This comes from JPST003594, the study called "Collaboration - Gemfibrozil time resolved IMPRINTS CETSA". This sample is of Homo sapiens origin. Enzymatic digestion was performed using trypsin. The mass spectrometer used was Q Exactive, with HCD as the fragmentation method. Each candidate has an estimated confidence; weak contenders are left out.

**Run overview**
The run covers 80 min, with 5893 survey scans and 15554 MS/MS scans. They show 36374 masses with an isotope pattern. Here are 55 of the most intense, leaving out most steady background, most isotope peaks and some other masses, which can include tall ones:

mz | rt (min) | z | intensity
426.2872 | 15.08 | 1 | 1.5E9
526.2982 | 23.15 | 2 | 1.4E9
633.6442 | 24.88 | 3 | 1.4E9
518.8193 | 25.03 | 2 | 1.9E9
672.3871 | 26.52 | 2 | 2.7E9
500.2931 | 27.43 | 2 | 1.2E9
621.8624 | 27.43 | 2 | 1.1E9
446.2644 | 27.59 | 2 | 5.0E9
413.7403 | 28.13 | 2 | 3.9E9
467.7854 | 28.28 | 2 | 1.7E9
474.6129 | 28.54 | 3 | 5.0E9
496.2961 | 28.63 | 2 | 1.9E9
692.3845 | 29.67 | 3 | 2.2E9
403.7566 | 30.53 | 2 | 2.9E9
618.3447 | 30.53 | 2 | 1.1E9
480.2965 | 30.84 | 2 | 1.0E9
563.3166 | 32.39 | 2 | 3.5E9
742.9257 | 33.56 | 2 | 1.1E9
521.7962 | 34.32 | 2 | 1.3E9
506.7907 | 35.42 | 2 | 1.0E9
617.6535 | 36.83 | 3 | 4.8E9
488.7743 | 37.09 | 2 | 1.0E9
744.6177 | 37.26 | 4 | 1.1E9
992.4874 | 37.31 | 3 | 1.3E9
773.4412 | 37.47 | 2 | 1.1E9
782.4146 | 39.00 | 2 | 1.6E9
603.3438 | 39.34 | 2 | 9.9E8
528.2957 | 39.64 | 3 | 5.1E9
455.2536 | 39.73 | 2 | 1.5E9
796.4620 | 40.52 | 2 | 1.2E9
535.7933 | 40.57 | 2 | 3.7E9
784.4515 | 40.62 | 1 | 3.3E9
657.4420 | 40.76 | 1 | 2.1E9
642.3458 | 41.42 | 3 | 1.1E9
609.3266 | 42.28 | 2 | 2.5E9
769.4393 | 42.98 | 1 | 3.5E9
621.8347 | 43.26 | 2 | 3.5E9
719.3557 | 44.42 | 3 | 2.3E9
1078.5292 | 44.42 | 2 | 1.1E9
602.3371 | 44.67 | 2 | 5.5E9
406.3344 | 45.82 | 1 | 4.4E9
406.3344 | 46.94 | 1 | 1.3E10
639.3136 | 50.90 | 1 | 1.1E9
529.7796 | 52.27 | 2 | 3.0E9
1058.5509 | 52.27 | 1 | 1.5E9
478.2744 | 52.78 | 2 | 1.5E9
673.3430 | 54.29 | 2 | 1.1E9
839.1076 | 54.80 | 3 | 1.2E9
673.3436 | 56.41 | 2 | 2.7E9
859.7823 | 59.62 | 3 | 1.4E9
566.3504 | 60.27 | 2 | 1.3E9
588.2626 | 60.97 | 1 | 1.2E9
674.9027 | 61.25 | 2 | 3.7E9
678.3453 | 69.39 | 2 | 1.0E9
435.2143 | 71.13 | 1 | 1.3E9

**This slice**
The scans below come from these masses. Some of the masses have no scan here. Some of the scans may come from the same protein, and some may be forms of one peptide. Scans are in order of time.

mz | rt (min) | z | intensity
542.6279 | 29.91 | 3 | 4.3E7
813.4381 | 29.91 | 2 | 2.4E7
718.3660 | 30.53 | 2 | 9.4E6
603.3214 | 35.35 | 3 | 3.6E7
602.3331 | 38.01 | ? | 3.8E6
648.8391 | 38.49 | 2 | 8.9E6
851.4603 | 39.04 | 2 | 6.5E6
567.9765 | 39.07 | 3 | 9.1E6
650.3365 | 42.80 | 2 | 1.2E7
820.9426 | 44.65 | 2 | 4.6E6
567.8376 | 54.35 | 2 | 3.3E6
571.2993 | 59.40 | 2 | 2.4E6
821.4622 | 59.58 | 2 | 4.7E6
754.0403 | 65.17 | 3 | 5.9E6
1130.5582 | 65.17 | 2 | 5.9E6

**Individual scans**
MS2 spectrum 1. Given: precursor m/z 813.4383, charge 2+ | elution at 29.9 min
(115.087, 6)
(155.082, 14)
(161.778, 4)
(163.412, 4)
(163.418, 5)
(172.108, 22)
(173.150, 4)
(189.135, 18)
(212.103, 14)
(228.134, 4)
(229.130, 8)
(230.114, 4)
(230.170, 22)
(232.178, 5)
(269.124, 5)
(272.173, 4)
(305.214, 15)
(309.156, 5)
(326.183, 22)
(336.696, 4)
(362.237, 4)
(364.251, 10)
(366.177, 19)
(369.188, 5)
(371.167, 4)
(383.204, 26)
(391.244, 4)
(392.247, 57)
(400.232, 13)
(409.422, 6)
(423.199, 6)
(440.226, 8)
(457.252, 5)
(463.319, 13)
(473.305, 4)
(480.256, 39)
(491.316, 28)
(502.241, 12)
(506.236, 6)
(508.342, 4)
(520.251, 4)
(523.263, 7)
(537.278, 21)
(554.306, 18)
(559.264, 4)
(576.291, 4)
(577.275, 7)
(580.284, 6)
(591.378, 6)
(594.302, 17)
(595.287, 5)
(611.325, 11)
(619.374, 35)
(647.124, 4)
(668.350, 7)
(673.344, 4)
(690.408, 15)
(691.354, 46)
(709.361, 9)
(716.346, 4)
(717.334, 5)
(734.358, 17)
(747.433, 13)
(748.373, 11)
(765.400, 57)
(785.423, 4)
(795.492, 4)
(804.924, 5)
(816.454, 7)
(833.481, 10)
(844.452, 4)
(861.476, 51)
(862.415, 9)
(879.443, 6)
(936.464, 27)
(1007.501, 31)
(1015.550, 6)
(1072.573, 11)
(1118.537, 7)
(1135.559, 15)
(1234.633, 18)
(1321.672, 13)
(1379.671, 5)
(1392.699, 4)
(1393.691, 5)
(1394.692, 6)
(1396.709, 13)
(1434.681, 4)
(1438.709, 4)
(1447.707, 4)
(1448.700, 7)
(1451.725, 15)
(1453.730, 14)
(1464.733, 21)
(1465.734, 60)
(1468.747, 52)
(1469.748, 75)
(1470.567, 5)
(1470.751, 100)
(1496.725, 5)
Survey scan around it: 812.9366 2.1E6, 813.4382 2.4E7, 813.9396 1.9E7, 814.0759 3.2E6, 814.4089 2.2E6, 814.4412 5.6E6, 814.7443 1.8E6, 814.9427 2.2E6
Candidates, best first:
1. [TMTpro]-SVQAGNPGGPGPGGR[Methyl] (prob. 90%)
Source protein: Far upstream element-binding protein 1 (FUBP1, Q96AE4)
Peak annotations:
- PG internal, 155.08
- y(1)-NH3, 172.11
- y(1), 189.14
- NP internal, 212.10
- VQ internal, 228.13
- y(2)-NH3, 229.13
- GNP internal, 269.12
- cleaved tag, 305.21
- PGGP internal, 309.16
- a(1), 364.25
- PGGPG internal, 366.18
- QAGN internal, 371.17
- y(9)^2, 383.20
- b(1), 392.25
- y(4), 400.23
- y(10)^2, 440.23
- y(5), 457.25
- a(2), 463.32
- b(2)-H2O, 473.31
- b(2), 491.32
- y(6)-NH3, 537.28
- y(6), 554.31
- a(3), 591.38
- y(7)-NH3, 594.30
- y(7), 611.33
- b(3), 619.37
- y(8), 668.35
- b(4), 690.41
- b(5), 747.43
- y(9)-NH3, 748.37
- y(9), 765.40
- prec-NH3^2, 804.92
- a(6), 833.48
- b(6)-NH3, 844.45
- b(6), 861.48
- y(10)-NH3, 862.42
- y(10), 879.44
- y(11), 936.46
- y(12), 1007.50
- b(8), 1015.55
- b(9), 1072.57
- y(13)-NH3, 1118.54
- y(13), 1135.56
- y(14), 1234.63

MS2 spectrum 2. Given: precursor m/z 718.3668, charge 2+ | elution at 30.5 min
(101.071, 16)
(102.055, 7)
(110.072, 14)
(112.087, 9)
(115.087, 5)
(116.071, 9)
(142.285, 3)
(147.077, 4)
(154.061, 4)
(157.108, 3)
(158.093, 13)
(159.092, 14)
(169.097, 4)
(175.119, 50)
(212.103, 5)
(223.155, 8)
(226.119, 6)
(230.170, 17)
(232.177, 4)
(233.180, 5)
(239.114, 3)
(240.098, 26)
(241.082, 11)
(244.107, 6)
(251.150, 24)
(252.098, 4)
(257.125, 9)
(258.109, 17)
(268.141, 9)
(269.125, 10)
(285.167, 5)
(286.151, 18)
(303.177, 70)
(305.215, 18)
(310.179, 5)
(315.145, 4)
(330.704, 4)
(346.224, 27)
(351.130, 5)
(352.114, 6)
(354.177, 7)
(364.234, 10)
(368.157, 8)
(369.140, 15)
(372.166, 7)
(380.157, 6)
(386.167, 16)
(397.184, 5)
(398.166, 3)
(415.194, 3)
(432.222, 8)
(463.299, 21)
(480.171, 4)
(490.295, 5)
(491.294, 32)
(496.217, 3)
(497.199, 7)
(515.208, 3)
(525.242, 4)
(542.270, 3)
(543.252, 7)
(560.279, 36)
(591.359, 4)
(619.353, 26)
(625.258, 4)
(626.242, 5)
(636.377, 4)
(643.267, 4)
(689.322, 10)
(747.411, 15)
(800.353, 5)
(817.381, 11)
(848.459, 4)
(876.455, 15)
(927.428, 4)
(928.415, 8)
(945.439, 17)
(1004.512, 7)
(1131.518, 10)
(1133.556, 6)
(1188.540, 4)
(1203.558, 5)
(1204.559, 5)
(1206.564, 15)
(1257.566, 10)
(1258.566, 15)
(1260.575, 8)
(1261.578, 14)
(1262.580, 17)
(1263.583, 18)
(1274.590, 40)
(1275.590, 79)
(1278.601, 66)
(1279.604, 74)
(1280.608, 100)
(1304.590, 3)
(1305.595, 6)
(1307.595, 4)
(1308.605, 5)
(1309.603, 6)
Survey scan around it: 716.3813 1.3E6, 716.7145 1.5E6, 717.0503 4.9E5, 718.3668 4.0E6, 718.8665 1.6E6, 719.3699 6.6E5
Candidates, best first:
1. [TMTpro]-WQQEQEQR (prob. 99%)
Source protein: BTB/POZ domain-containing protein KCTD15 (KCTD15, Q96SI1)
Peak annotations:
- Imm-Q, 101.07
- Imm-E, 102.06
- Imm-R-NH3, 112.09
- y(1)-H2O, 157.11
- y(1)-NH3, 158.09
- Imm-W, 159.09
- y(1), 175.12
- y(2)-H2O, 285.17
- y(2)-NH3, 286.15
- y(2), 303.18
- cleaved tag, 305.22
- QQE-H2O internal, 368.16
- QQE internal, 386.17
- y(3)-NH3, 415.19
- y(3), 432.22
- a(1), 463.30
- b(1), 491.29
- QEQE internal, 515.21
- y(4)-H2O, 542.27
- y(4)-NH3, 543.25
- y(4), 560.28
- a(2), 591.36
- b(2), 619.35
- y(5), 689.32
- b(3), 747.41
- y(6)-NH3, 800.35
- y(6), 817.38
- a(4), 848.46
- b(4), 876.46
- y(7)-H2O, 927.43
- y(7)-NH3, 928.42
- y(7), 945.44
- b(5), 1004.51
- b(6), 1133.56

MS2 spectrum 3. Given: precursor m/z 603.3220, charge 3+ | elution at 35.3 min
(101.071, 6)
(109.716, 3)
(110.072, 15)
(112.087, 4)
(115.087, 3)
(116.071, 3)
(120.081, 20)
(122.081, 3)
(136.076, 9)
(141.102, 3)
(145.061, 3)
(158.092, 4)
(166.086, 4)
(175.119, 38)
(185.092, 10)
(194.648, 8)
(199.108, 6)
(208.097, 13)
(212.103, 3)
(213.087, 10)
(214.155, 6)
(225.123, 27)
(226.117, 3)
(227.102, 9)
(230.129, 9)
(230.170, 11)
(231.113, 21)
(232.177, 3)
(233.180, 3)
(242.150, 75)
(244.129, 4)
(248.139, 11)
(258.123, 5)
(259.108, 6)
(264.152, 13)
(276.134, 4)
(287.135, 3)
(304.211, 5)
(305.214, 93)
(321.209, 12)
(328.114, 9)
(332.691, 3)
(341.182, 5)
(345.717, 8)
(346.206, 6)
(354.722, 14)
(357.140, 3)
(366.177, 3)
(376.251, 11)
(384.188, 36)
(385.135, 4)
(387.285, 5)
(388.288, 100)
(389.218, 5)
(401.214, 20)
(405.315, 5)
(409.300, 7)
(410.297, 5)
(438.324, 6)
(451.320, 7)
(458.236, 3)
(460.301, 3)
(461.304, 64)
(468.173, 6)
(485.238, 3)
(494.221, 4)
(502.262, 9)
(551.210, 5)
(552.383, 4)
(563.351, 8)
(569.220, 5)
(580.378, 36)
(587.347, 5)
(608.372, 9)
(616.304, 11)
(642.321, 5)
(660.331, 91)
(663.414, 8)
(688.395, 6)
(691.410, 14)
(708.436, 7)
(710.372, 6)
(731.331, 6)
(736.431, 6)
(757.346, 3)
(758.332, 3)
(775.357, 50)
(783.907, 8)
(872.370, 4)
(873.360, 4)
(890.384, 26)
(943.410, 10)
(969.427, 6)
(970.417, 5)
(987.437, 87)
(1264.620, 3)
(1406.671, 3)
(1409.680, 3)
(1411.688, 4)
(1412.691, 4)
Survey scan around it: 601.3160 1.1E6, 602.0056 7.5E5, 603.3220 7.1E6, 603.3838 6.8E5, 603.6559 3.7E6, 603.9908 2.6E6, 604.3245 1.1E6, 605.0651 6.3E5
Candidates, best first:
1. IQFK[TMTpro]PDDGTTPER (prob. 99%)
Source protein: Far upstream element-binding protein 1 (FUBP1, Q96AE4)
Peak annotations:
- Imm-Q, 101.07
- Imm-R-NH3, 112.09
- Imm-F, 120.08
- y(1)-NH3, 158.09
- y(1), 175.12
- PD-CO internal, 185.09
- TP internal, 199.11
- PD internal, 213.09
- a(2), 214.16
- b(2)-NH3, 225.12
- PE internal, 227.10
- b(2), 242.15
- QF-CO internal, 248.14
- QF internal, 276.13
- y(2)-NH3, 287.14
- cleaved tag, 305.21
- PDD internal, 328.11
- y(3)-NH3, 384.19
- PDDG internal, 385.14
- b(3), 389.22
- y(3), 401.21
- y(4)-NH3, 485.24
- y(9)^2, 494.22
- y(4), 502.26
- FK[TMTpro]-CO internal, 552.38
- FK[TMTpro] internal, 580.38
- y(6)-H2O, 642.32
- y(6), 660.33
- QFK[TMTpro] internal, 708.44
- y(10)^2, 710.37
- y(7)-H2O, 757.35
- y(7)-NH3, 758.33
- y(7), 775.36
- y(11)^2, 783.91
- y(8)-H2O, 872.37
- y(8)-NH3, 873.36
- y(8), 890.38
- y(9)-H2O, 969.43
- y(9)-NH3, 970.42
- y(9), 987.44

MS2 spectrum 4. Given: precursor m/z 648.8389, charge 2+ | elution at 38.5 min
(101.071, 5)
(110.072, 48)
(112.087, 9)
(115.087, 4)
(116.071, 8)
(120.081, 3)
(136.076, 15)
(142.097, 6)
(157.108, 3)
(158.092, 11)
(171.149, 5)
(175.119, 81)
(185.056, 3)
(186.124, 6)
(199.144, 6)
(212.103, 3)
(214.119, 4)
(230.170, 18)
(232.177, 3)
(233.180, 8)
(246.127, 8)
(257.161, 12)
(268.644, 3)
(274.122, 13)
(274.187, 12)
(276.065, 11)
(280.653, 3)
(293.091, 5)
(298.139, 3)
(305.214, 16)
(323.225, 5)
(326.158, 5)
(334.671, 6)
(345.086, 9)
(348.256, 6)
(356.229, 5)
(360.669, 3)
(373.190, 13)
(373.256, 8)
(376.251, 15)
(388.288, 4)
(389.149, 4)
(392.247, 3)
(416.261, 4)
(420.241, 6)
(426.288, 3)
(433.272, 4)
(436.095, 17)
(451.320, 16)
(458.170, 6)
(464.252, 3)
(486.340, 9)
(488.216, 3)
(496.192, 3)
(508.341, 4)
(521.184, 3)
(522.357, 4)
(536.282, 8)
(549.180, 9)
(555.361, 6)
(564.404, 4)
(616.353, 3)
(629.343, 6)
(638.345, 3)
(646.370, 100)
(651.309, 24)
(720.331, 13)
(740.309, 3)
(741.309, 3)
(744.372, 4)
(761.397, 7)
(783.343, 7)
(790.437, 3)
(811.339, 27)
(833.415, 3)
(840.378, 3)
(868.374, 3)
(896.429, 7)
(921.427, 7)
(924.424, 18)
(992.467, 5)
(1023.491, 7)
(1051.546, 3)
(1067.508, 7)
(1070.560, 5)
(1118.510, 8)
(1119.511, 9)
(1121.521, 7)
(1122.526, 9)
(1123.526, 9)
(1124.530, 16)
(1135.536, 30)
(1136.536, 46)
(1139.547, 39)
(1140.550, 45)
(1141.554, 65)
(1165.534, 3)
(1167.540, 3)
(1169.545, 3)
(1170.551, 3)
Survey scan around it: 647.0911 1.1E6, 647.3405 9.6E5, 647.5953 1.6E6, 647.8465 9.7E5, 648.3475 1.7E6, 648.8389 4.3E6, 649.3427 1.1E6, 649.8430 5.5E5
Candidates, best first:
1. [TMTpro]-AC[Carbamidomethyl]DC[Carbamidomethyl]LVVR (prob. 99%)
Source protein: BTB/POZ domain-containing protein KCTD15 (KCTD15, Q96SI1)
Peak annotations:
- Imm-R-NH3, 112.09
- y(1)-H2O, 157.11
- y(1)-NH3, 158.09
- y(1), 175.12
- y(2)-NH3, 257.16
- y(2), 274.19
- cleaved tag, 305.21
- a(1), 348.26
- y(3)-NH3, 356.23
- C[Carbamidomethyl]LV internal, 373.19
- y(3), 373.26
- b(1), 376.25
- DC[Carbamidomethyl]L internal, 389.15
- C[Carbamidomethyl]DC[Carbamidomethyl] internal, 436.10
- y(4), 486.34
- DC[Carbamidomethyl]LV internal, 488.22
- b(2), 536.28
- C[Carbamidomethyl]DC[Carbamidomethyl]L internal, 549.18
- y(5)-NH3, 629.34
- y(5), 646.37
- b(3), 651.31
- y(6)-NH3, 744.37
- y(6), 761.40
- a(4), 783.34
- b(4), 811.34
- a(5), 896.43
- y(7), 921.43
- b(5), 924.42
- b(6), 1023.49

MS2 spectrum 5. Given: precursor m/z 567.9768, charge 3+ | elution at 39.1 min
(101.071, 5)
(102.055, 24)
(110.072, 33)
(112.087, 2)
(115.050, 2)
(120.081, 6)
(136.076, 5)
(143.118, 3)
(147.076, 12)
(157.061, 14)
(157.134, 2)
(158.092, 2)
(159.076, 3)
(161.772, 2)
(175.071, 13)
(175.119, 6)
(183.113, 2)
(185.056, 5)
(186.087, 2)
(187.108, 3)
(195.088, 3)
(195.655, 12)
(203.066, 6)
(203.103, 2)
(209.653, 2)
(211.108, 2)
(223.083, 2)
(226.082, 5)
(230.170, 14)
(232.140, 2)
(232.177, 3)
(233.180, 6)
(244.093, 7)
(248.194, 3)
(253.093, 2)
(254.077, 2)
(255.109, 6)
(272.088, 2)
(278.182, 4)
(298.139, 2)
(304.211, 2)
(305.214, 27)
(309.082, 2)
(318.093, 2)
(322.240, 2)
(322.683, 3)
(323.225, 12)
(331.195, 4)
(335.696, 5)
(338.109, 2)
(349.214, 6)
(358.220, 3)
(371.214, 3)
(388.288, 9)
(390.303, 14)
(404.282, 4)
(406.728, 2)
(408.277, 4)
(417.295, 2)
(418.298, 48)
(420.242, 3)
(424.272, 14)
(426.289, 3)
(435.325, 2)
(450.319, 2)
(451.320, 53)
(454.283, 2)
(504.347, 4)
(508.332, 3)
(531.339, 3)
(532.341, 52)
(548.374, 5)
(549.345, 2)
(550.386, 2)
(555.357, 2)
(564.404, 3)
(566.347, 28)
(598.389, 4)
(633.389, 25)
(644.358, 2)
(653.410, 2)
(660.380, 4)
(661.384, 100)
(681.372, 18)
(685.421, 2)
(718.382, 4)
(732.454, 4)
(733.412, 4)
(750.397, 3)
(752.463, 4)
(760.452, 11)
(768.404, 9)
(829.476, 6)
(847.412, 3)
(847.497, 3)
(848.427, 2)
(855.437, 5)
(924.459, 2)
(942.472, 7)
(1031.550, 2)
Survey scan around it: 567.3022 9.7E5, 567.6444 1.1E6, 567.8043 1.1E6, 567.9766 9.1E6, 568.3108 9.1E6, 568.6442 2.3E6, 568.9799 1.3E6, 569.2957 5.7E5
Candidates, best first:
1. [TMTpro]-INEVSSSDDK[TMTpro] (prob. 99%)
Source protein: Ornithine decarboxylase (ODC1, P11926)
Peak annotations:
- Imm-E, 102.06
- SS-CO internal, 147.08
- SS-H2O internal, 157.06
- SS internal, 175.07
- SD-H2O internal, 185.06
- VS internal, 187.11
- SD internal, 203.07
- NE-H2O internal, 226.08
- NE internal, 244.09
- cleaved tag, 305.21
- SDD internal, 318.09
- a(1), 390.30
- b(1), 418.30
- y(1), 451.32
- a(2), 504.35
- b(2), 532.34
- y(2), 566.35
- a(3), 633.39
- b(3)-NH3, 644.36
- b(3), 661.38
- y(3), 681.37
- a(4), 732.45
- y(4)-H2O, 750.40
- b(4), 760.45
- y(4), 768.40
- b(5)-H2O, 829.48
- y(5), 855.44
- y(6)-H2O, 924.46
- y(6), 942.47

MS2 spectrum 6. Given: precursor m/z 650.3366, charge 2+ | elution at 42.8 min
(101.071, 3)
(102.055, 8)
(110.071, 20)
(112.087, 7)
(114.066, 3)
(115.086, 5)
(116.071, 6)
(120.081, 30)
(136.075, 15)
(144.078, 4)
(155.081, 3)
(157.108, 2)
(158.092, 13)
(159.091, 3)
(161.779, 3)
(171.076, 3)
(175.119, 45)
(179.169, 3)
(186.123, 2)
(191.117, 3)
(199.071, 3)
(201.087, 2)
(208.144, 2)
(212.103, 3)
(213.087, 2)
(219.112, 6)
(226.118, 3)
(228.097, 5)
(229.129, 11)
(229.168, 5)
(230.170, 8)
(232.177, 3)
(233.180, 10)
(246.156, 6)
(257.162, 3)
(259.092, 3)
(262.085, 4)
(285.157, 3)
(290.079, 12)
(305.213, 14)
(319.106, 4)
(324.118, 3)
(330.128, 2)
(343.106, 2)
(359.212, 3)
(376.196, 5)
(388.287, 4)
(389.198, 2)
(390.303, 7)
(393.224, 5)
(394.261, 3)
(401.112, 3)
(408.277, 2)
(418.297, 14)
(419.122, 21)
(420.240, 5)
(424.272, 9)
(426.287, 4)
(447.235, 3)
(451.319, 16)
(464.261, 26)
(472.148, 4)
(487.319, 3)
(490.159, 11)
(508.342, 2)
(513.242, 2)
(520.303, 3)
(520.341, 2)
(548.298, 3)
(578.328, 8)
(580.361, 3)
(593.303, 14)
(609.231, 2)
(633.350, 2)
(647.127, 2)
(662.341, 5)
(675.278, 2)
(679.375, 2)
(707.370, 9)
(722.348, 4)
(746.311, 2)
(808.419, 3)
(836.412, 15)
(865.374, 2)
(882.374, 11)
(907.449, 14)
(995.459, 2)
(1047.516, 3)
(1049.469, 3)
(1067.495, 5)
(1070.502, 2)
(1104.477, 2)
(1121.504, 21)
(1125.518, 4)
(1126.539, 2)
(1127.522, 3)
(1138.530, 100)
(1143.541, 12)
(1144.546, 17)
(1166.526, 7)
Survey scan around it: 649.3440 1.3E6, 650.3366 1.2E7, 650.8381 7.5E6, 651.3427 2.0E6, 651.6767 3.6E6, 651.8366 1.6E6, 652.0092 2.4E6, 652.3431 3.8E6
Candidates, best first:
1. [TMTpro]-IC[Carbamidomethyl]EEAFAR (prob. 99%)
Source protein: 2-oxoglutarate dehydrogenase complex component E1 (OGDH, Q02218)
Peak annotations:
- Imm-E, 102.06
- Imm-R-NH3, 112.09
- Imm-F, 120.08
- y(1)-H2O, 157.11
- y(1)-NH3, 158.09
- y(1), 175.12
- y(2)-NH3, 229.13
- y(2), 246.16
- cleaved tag, 305.21
- EEA internal, 330.13
- y(3)-NH3, 376.20
- a(1), 390.30
- y(3), 393.22
- C[Carbamidomethyl]EE-H2O internal, 401.11
- b(1), 418.30
- C[Carbamidomethyl]EE internal, 419.12
- y(4)-NH3, 447.24
- y(4), 464.26
- C[Carbamidomethyl]EEA internal, 490.16
- b(2), 578.33
- y(5), 593.30
- a(3), 679.38
- b(3), 707.37
- y(6), 722.35
- a(4), 808.42
- b(4), 836.41
- y(7), 882.37
- b(5), 907.45

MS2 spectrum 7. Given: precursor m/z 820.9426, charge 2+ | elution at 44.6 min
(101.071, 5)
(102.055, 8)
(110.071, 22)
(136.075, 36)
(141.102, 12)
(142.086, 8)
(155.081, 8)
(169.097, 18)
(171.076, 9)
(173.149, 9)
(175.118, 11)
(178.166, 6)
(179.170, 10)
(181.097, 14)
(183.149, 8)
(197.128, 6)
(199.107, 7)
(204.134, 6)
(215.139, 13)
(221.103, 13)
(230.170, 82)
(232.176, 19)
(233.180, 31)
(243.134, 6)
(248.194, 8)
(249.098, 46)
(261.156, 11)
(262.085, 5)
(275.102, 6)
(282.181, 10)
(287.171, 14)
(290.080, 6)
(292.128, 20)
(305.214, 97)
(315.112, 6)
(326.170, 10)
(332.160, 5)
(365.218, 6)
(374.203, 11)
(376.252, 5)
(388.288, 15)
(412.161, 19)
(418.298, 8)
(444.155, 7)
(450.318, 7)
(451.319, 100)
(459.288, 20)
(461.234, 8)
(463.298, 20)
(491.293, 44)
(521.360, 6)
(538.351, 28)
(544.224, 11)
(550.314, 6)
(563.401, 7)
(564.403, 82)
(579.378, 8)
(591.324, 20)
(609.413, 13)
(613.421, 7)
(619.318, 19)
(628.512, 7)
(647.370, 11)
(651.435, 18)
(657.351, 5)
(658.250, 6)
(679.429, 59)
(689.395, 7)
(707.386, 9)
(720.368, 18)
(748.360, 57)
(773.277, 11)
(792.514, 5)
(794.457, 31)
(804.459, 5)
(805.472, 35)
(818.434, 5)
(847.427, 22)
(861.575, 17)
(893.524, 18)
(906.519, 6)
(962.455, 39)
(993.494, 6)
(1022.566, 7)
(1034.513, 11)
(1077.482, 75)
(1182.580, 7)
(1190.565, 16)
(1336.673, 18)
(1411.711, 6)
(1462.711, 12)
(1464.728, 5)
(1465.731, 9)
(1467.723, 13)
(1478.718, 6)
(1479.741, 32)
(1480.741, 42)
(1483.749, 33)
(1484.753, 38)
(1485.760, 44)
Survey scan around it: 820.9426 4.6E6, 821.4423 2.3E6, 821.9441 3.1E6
Candidates, best first:
1. [TMTpro]-PGC[Carbamidomethyl]EVDDLK[TMTpro] (prob. 99%)
Source protein: Eukaryotic translation initiation factor 2 subunit 3B (EIF2S3B, Q2VIR3) (or a close relative)
Peak annotations:
- Imm-E, 102.06
- cleaved tag, 305.21
- y(1), 451.32
- b(2), 459.29
- y(2), 564.40
- a(3), 591.32
- b(3), 619.32
- y(3), 679.43
- a(4), 720.37
- b(4), 748.36
- y(4), 794.46
- b(5), 847.43
- y(5), 893.52
- b(6), 962.46
- y(6), 1022.57
- b(7), 1077.48
- b(8), 1190.57

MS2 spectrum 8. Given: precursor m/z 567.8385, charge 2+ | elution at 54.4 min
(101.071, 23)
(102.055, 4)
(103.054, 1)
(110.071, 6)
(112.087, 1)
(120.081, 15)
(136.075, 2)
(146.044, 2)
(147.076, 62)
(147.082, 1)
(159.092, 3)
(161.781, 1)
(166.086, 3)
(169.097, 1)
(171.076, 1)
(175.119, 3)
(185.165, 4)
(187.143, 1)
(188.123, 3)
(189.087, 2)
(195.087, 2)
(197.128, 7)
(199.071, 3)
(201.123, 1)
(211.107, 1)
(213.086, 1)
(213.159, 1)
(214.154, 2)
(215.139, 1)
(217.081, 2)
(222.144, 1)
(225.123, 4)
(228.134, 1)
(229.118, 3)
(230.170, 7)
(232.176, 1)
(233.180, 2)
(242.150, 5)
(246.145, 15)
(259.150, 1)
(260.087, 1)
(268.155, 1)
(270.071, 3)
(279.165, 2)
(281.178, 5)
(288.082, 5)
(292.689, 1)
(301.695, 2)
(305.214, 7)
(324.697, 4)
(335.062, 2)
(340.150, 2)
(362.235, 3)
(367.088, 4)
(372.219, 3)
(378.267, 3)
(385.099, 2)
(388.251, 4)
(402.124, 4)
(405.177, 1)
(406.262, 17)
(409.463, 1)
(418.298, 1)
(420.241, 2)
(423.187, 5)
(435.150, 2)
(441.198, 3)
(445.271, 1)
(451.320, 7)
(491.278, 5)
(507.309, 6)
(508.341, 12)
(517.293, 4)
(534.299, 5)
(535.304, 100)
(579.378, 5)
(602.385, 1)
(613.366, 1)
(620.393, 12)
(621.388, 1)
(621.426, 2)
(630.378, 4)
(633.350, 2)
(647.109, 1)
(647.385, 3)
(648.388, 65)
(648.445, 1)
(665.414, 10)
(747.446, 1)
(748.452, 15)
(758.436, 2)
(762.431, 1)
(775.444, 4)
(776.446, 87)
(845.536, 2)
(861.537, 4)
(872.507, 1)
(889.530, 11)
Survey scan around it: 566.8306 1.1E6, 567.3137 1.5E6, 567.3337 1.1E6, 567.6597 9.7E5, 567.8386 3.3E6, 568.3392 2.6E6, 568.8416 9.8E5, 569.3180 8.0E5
Candidates, best first:
1. [TMTpro]-TEIQLVQ (prob. 98%)
Source protein: Ornithine decarboxylase (ODC1, P11926)
Peak annotations:
- Imm-Q, 101.07
- Imm-E, 102.06
- y(1), 147.08
- LV-CO internal, 185.17
- LV internal, 213.16
- IQ-CO internal, 214.15
- y(2)-H2O, 228.13
- y(2)-NH3, 229.12
- IQ internal, 242.15
- y(2), 246.15
- cleaved tag, 305.21
- a(1), 378.27
- b(1), 406.26
- a(2), 507.31
- b(2)-H2O, 517.29
- b(2), 535.30
- a(3), 620.39
- b(3)-H2O, 630.38
- b(3), 648.39
- a(4), 748.45
- b(4)-H2O, 758.44
- b(4), 776.45
- a(5), 861.54
- b(5)-NH3, 872.51
- b(5), 889.53

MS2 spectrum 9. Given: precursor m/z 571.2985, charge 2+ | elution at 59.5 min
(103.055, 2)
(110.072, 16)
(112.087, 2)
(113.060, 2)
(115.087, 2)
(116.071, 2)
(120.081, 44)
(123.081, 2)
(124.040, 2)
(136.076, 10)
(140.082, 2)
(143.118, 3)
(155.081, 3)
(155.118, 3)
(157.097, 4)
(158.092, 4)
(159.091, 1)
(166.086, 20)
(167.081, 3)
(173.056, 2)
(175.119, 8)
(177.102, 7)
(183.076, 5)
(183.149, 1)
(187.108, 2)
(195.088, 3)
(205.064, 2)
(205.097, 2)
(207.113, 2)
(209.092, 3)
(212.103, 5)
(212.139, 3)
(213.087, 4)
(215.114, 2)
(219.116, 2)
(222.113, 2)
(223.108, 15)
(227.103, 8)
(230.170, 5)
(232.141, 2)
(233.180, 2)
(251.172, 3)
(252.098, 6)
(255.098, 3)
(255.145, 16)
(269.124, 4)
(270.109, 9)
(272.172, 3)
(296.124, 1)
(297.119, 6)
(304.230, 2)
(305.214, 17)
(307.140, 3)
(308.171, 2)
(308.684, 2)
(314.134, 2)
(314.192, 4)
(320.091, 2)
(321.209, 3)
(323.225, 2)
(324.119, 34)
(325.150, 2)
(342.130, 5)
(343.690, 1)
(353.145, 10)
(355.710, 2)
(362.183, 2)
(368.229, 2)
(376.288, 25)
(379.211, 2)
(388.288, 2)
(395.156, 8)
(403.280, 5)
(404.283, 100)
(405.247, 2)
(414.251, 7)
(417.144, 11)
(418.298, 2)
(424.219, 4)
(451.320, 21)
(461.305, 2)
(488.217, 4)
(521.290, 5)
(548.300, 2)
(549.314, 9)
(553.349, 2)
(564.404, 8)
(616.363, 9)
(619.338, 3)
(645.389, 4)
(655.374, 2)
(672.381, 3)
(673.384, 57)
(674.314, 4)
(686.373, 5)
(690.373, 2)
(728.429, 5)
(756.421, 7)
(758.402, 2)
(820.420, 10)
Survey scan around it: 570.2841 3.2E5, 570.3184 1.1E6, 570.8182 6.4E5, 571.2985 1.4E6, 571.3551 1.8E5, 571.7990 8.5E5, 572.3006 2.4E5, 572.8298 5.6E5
Candidates, best first:
1. [TMTpro]-VPDGM[Oxidation]VGF (prob. 99%)
Source protein: Far upstream element-binding protein 1 (FUBP1, Q96AE4)
Peak annotations:
- Imm-F, 120.08
- VG internal, 157.10
- y(1), 166.09
- DG internal, 173.06
- GM[Oxidation] internal, 205.06
- y(2)-H2O, 205.10
- PD internal, 213.09
- y(2), 223.11
- PDG internal, 270.11
- cleaved tag, 305.21
- DGM[Oxidation] internal, 320.09
- a(1), 376.29
- b(1), 404.28
- PDGM[Oxidation] internal, 417.14
- b(3), 616.36
- a(4), 645.39
- b(4)-H2O, 655.37
- b(4), 673.38
- y(7)-CH4SO, 674.31
- b(5)-CH4SO, 756.42
- b(5), 820.42

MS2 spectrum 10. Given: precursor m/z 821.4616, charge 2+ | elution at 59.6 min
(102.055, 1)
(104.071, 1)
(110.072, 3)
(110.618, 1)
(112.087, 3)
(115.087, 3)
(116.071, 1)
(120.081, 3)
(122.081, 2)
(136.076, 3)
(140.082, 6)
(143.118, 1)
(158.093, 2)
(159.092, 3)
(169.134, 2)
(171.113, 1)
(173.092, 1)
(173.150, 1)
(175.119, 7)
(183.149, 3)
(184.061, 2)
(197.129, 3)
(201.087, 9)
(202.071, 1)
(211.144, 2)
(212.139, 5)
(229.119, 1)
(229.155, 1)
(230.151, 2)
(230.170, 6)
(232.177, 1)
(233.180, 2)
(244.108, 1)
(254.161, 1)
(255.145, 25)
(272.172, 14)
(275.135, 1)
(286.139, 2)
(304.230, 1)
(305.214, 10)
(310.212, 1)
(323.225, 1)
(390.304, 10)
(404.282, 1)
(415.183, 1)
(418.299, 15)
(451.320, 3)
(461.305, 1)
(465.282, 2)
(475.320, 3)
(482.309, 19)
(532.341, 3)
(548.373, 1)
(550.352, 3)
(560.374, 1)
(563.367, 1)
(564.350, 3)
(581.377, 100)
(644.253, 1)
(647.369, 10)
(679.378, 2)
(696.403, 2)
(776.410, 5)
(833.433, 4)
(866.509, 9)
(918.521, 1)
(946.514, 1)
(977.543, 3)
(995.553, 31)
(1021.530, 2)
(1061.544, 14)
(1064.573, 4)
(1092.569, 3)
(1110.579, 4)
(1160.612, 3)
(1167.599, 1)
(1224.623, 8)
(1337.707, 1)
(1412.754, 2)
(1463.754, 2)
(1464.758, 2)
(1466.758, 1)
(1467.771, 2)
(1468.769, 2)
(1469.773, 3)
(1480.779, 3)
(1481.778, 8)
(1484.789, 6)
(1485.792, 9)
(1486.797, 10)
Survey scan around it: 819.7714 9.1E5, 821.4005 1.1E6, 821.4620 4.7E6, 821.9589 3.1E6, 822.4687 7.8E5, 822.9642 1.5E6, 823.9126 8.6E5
Candidates, best first:
1. [TMTpro]-IGGN[Deamidated]EGIDVPIPR (prob. 99%)
Source protein: Far upstream element-binding protein 1 (FUBP1, Q96AE4)
Peak annotations:
- Imm-E, 102.06
- Imm-R-NH3, 112.09
- GI-CO internal, 143.12
- y(1)-NH3, 158.09
- VP-CO internal, 169.13
- GI internal, 171.11
- y(1), 175.12
- PI-CO internal, 183.15
- VP internal, 197.13
- PI internal, 211.14
- ID internal, 229.12
- y(2)-H2O, 254.16
- y(2)-NH3, 255.15
- y(2), 272.17
- GID internal, 286.14
- cleaved tag, 305.21
- VPI internal, 310.21
- a(1), 390.30
- N[Deamidated]EGI internal, 415.18
- b(1), 418.30
- y(4)-NH3, 465.28
- b(2), 475.32
- y(4), 482.31
- b(3), 532.34
- y(5)-NH3, 564.35
- y(5), 581.38
- b(4), 647.37
- y(6)-NH3, 679.38
- y(6), 696.40
- b(5), 776.41
- b(6), 833.43
- y(8), 866.51
- a(7), 918.52
- b(7), 946.51
- y(9)-H2O, 977.54
- y(9), 995.55
- b(8), 1061.54
- y(10)-H2O, 1092.57
- y(10), 1110.58
- b(9), 1160.61
- y(11), 1167.60
- y(12), 1224.62

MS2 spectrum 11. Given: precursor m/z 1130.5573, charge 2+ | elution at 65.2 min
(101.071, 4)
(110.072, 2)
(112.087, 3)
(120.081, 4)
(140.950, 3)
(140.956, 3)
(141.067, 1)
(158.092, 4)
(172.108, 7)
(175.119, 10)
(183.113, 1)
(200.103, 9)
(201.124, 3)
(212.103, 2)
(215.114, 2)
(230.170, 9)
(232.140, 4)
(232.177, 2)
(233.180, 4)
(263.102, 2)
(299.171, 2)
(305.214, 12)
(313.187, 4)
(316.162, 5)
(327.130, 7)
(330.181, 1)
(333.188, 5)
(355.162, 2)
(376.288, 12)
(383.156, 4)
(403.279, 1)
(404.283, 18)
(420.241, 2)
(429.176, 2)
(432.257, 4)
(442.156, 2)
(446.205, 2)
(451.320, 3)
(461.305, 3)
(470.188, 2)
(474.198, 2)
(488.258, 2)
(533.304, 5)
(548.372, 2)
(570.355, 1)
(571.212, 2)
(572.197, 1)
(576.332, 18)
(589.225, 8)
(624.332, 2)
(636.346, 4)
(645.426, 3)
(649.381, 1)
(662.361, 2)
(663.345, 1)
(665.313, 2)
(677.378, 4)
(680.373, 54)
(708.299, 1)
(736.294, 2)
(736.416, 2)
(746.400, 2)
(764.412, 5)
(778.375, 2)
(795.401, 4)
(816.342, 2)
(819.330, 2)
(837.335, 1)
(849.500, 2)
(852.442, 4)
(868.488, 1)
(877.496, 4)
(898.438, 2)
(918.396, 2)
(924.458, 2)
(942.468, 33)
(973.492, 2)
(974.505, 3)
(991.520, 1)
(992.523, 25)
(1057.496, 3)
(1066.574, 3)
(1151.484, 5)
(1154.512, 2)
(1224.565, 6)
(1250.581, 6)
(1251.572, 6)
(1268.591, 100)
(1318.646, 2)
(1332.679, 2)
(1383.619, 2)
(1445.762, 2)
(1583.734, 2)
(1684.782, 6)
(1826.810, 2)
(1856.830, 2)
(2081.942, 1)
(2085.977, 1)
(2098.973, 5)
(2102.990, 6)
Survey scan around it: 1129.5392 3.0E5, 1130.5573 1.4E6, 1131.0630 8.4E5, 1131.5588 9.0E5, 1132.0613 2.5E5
Candidates, best first:
1. [TMTpro]-VGDTSLDPNDFDFTVTGR (prob. 99%)
Source protein: Methyl-CpG-binding protein 2 (MECP2, P51608)
Peak annotations:
- Imm-R-NH3, 112.09
- Imm-F, 120.08
- y(1)-NH3, 158.09
- y(1), 175.12
- SL-H2O internal, 183.11
- SL internal, 201.12
- PN internal, 212.10
- y(2)-NH3, 215.11
- y(2), 232.14
- DF internal, 263.10
- cleaved tag, 305.21
- y(3)-NH3, 316.16
- DPN internal, 327.13
- y(3), 333.19
- a(1), 376.29
- b(1), 404.28
- y(4), 432.26
- DPND internal, 442.16
- b(2), 461.31
- PNDF internal, 474.20
- y(5), 533.30
- b(3), 576.33
- PNDFD internal, 589.23
- a(4), 649.38
- y(6)-H2O, 662.36
- y(6)-NH3, 663.35
- b(4), 677.38
- y(6), 680.37
- PNDFDF internal, 736.29
- a(5), 736.42
- b(5)-H2O, 746.40
- b(5), 764.41
- y(7)-NH3, 778.38
- y(7), 795.40
- a(6), 849.50
- b(6), 877.50
- y(8)-H2O, 924.46
- y(8), 942.47
- b(7)-H2O, 974.51
- b(7), 992.52
- y(9), 1057.50
- y(10)-NH3, 1154.51
- y(11)-H2O, 1250.58
- y(11)-NH3, 1251.57
- y(11), 1268.59
- b(10), 1318.65
- y(12), 1383.62
- y(14), 1583.73
- y(15), 1684.78
- y(17), 1856.83
- b(17), 2085.98

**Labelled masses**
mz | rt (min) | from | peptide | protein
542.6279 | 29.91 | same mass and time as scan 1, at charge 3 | [TMTpro]-SVQAGNPGGPGPGGR[Methyl] | FUBP1
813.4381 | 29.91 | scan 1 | [TMTpro]-SVQAGNPGGPGPGGR[Methyl] | FUBP1
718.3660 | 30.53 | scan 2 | [TMTpro]-WQQEQEQR | KCTD15
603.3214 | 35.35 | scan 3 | IQFK[TMTpro]PDDGTTPER | FUBP1
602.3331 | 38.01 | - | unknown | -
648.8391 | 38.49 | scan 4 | [TMTpro]-AC[Carbamidomethyl]DC[Carbamidomethyl]LVVR | KCTD15
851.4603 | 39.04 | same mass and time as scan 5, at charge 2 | [TMTpro]-INEVSSSDDK[TMTpro] | ODC1
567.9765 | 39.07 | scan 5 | [TMTpro]-INEVSSSDDK[TMTpro] | ODC1
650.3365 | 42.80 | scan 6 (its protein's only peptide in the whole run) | [TMTpro]-IC[Carbamidomethyl]EEAFAR | OGDH (rests on one peptide)
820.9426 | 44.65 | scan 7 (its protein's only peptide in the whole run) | [TMTpro]-PGC[Carbamidomethyl]EVDDLK[TMTpro] | EIF2S3B (or a close relative) (rests on one peptide)
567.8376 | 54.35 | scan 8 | [TMTpro]-TEIQLVQ | ODC1
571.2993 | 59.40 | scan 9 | [TMTpro]-VPDGM[Oxidation]VGF | FUBP1
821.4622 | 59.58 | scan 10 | [TMTpro]-IGGN[Deamidated]EGIDVPIPR | FUBP1
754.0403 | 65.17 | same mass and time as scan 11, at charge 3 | [TMTpro]-VGDTSLDPNDFDFTVTGR | MECP2
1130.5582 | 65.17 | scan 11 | [TMTpro]-VGDTSLDPNDFDFTVTGR | MECP2

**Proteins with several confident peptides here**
- Scans 1, 3, 9 and 10: 4 peptides of Far upstream element-binding protein 1 (FUBP1, Q96AE4). These scans cover residues 107-114, 272-284, 309-321 and 345-359 of its 644 residues.
- Scans 2 and 4: 2 peptides of BTB/POZ domain-containing protein KCTD15 (KCTD15, Q96SI1). These scans cover residues 153-160 and 165-172 of its 283 residues.
- Scans 5 and 8: 2 peptides of Ornithine decarboxylase (ODC1, P11926). These scans cover residues 28-37 and 93-99 of its 461 residues.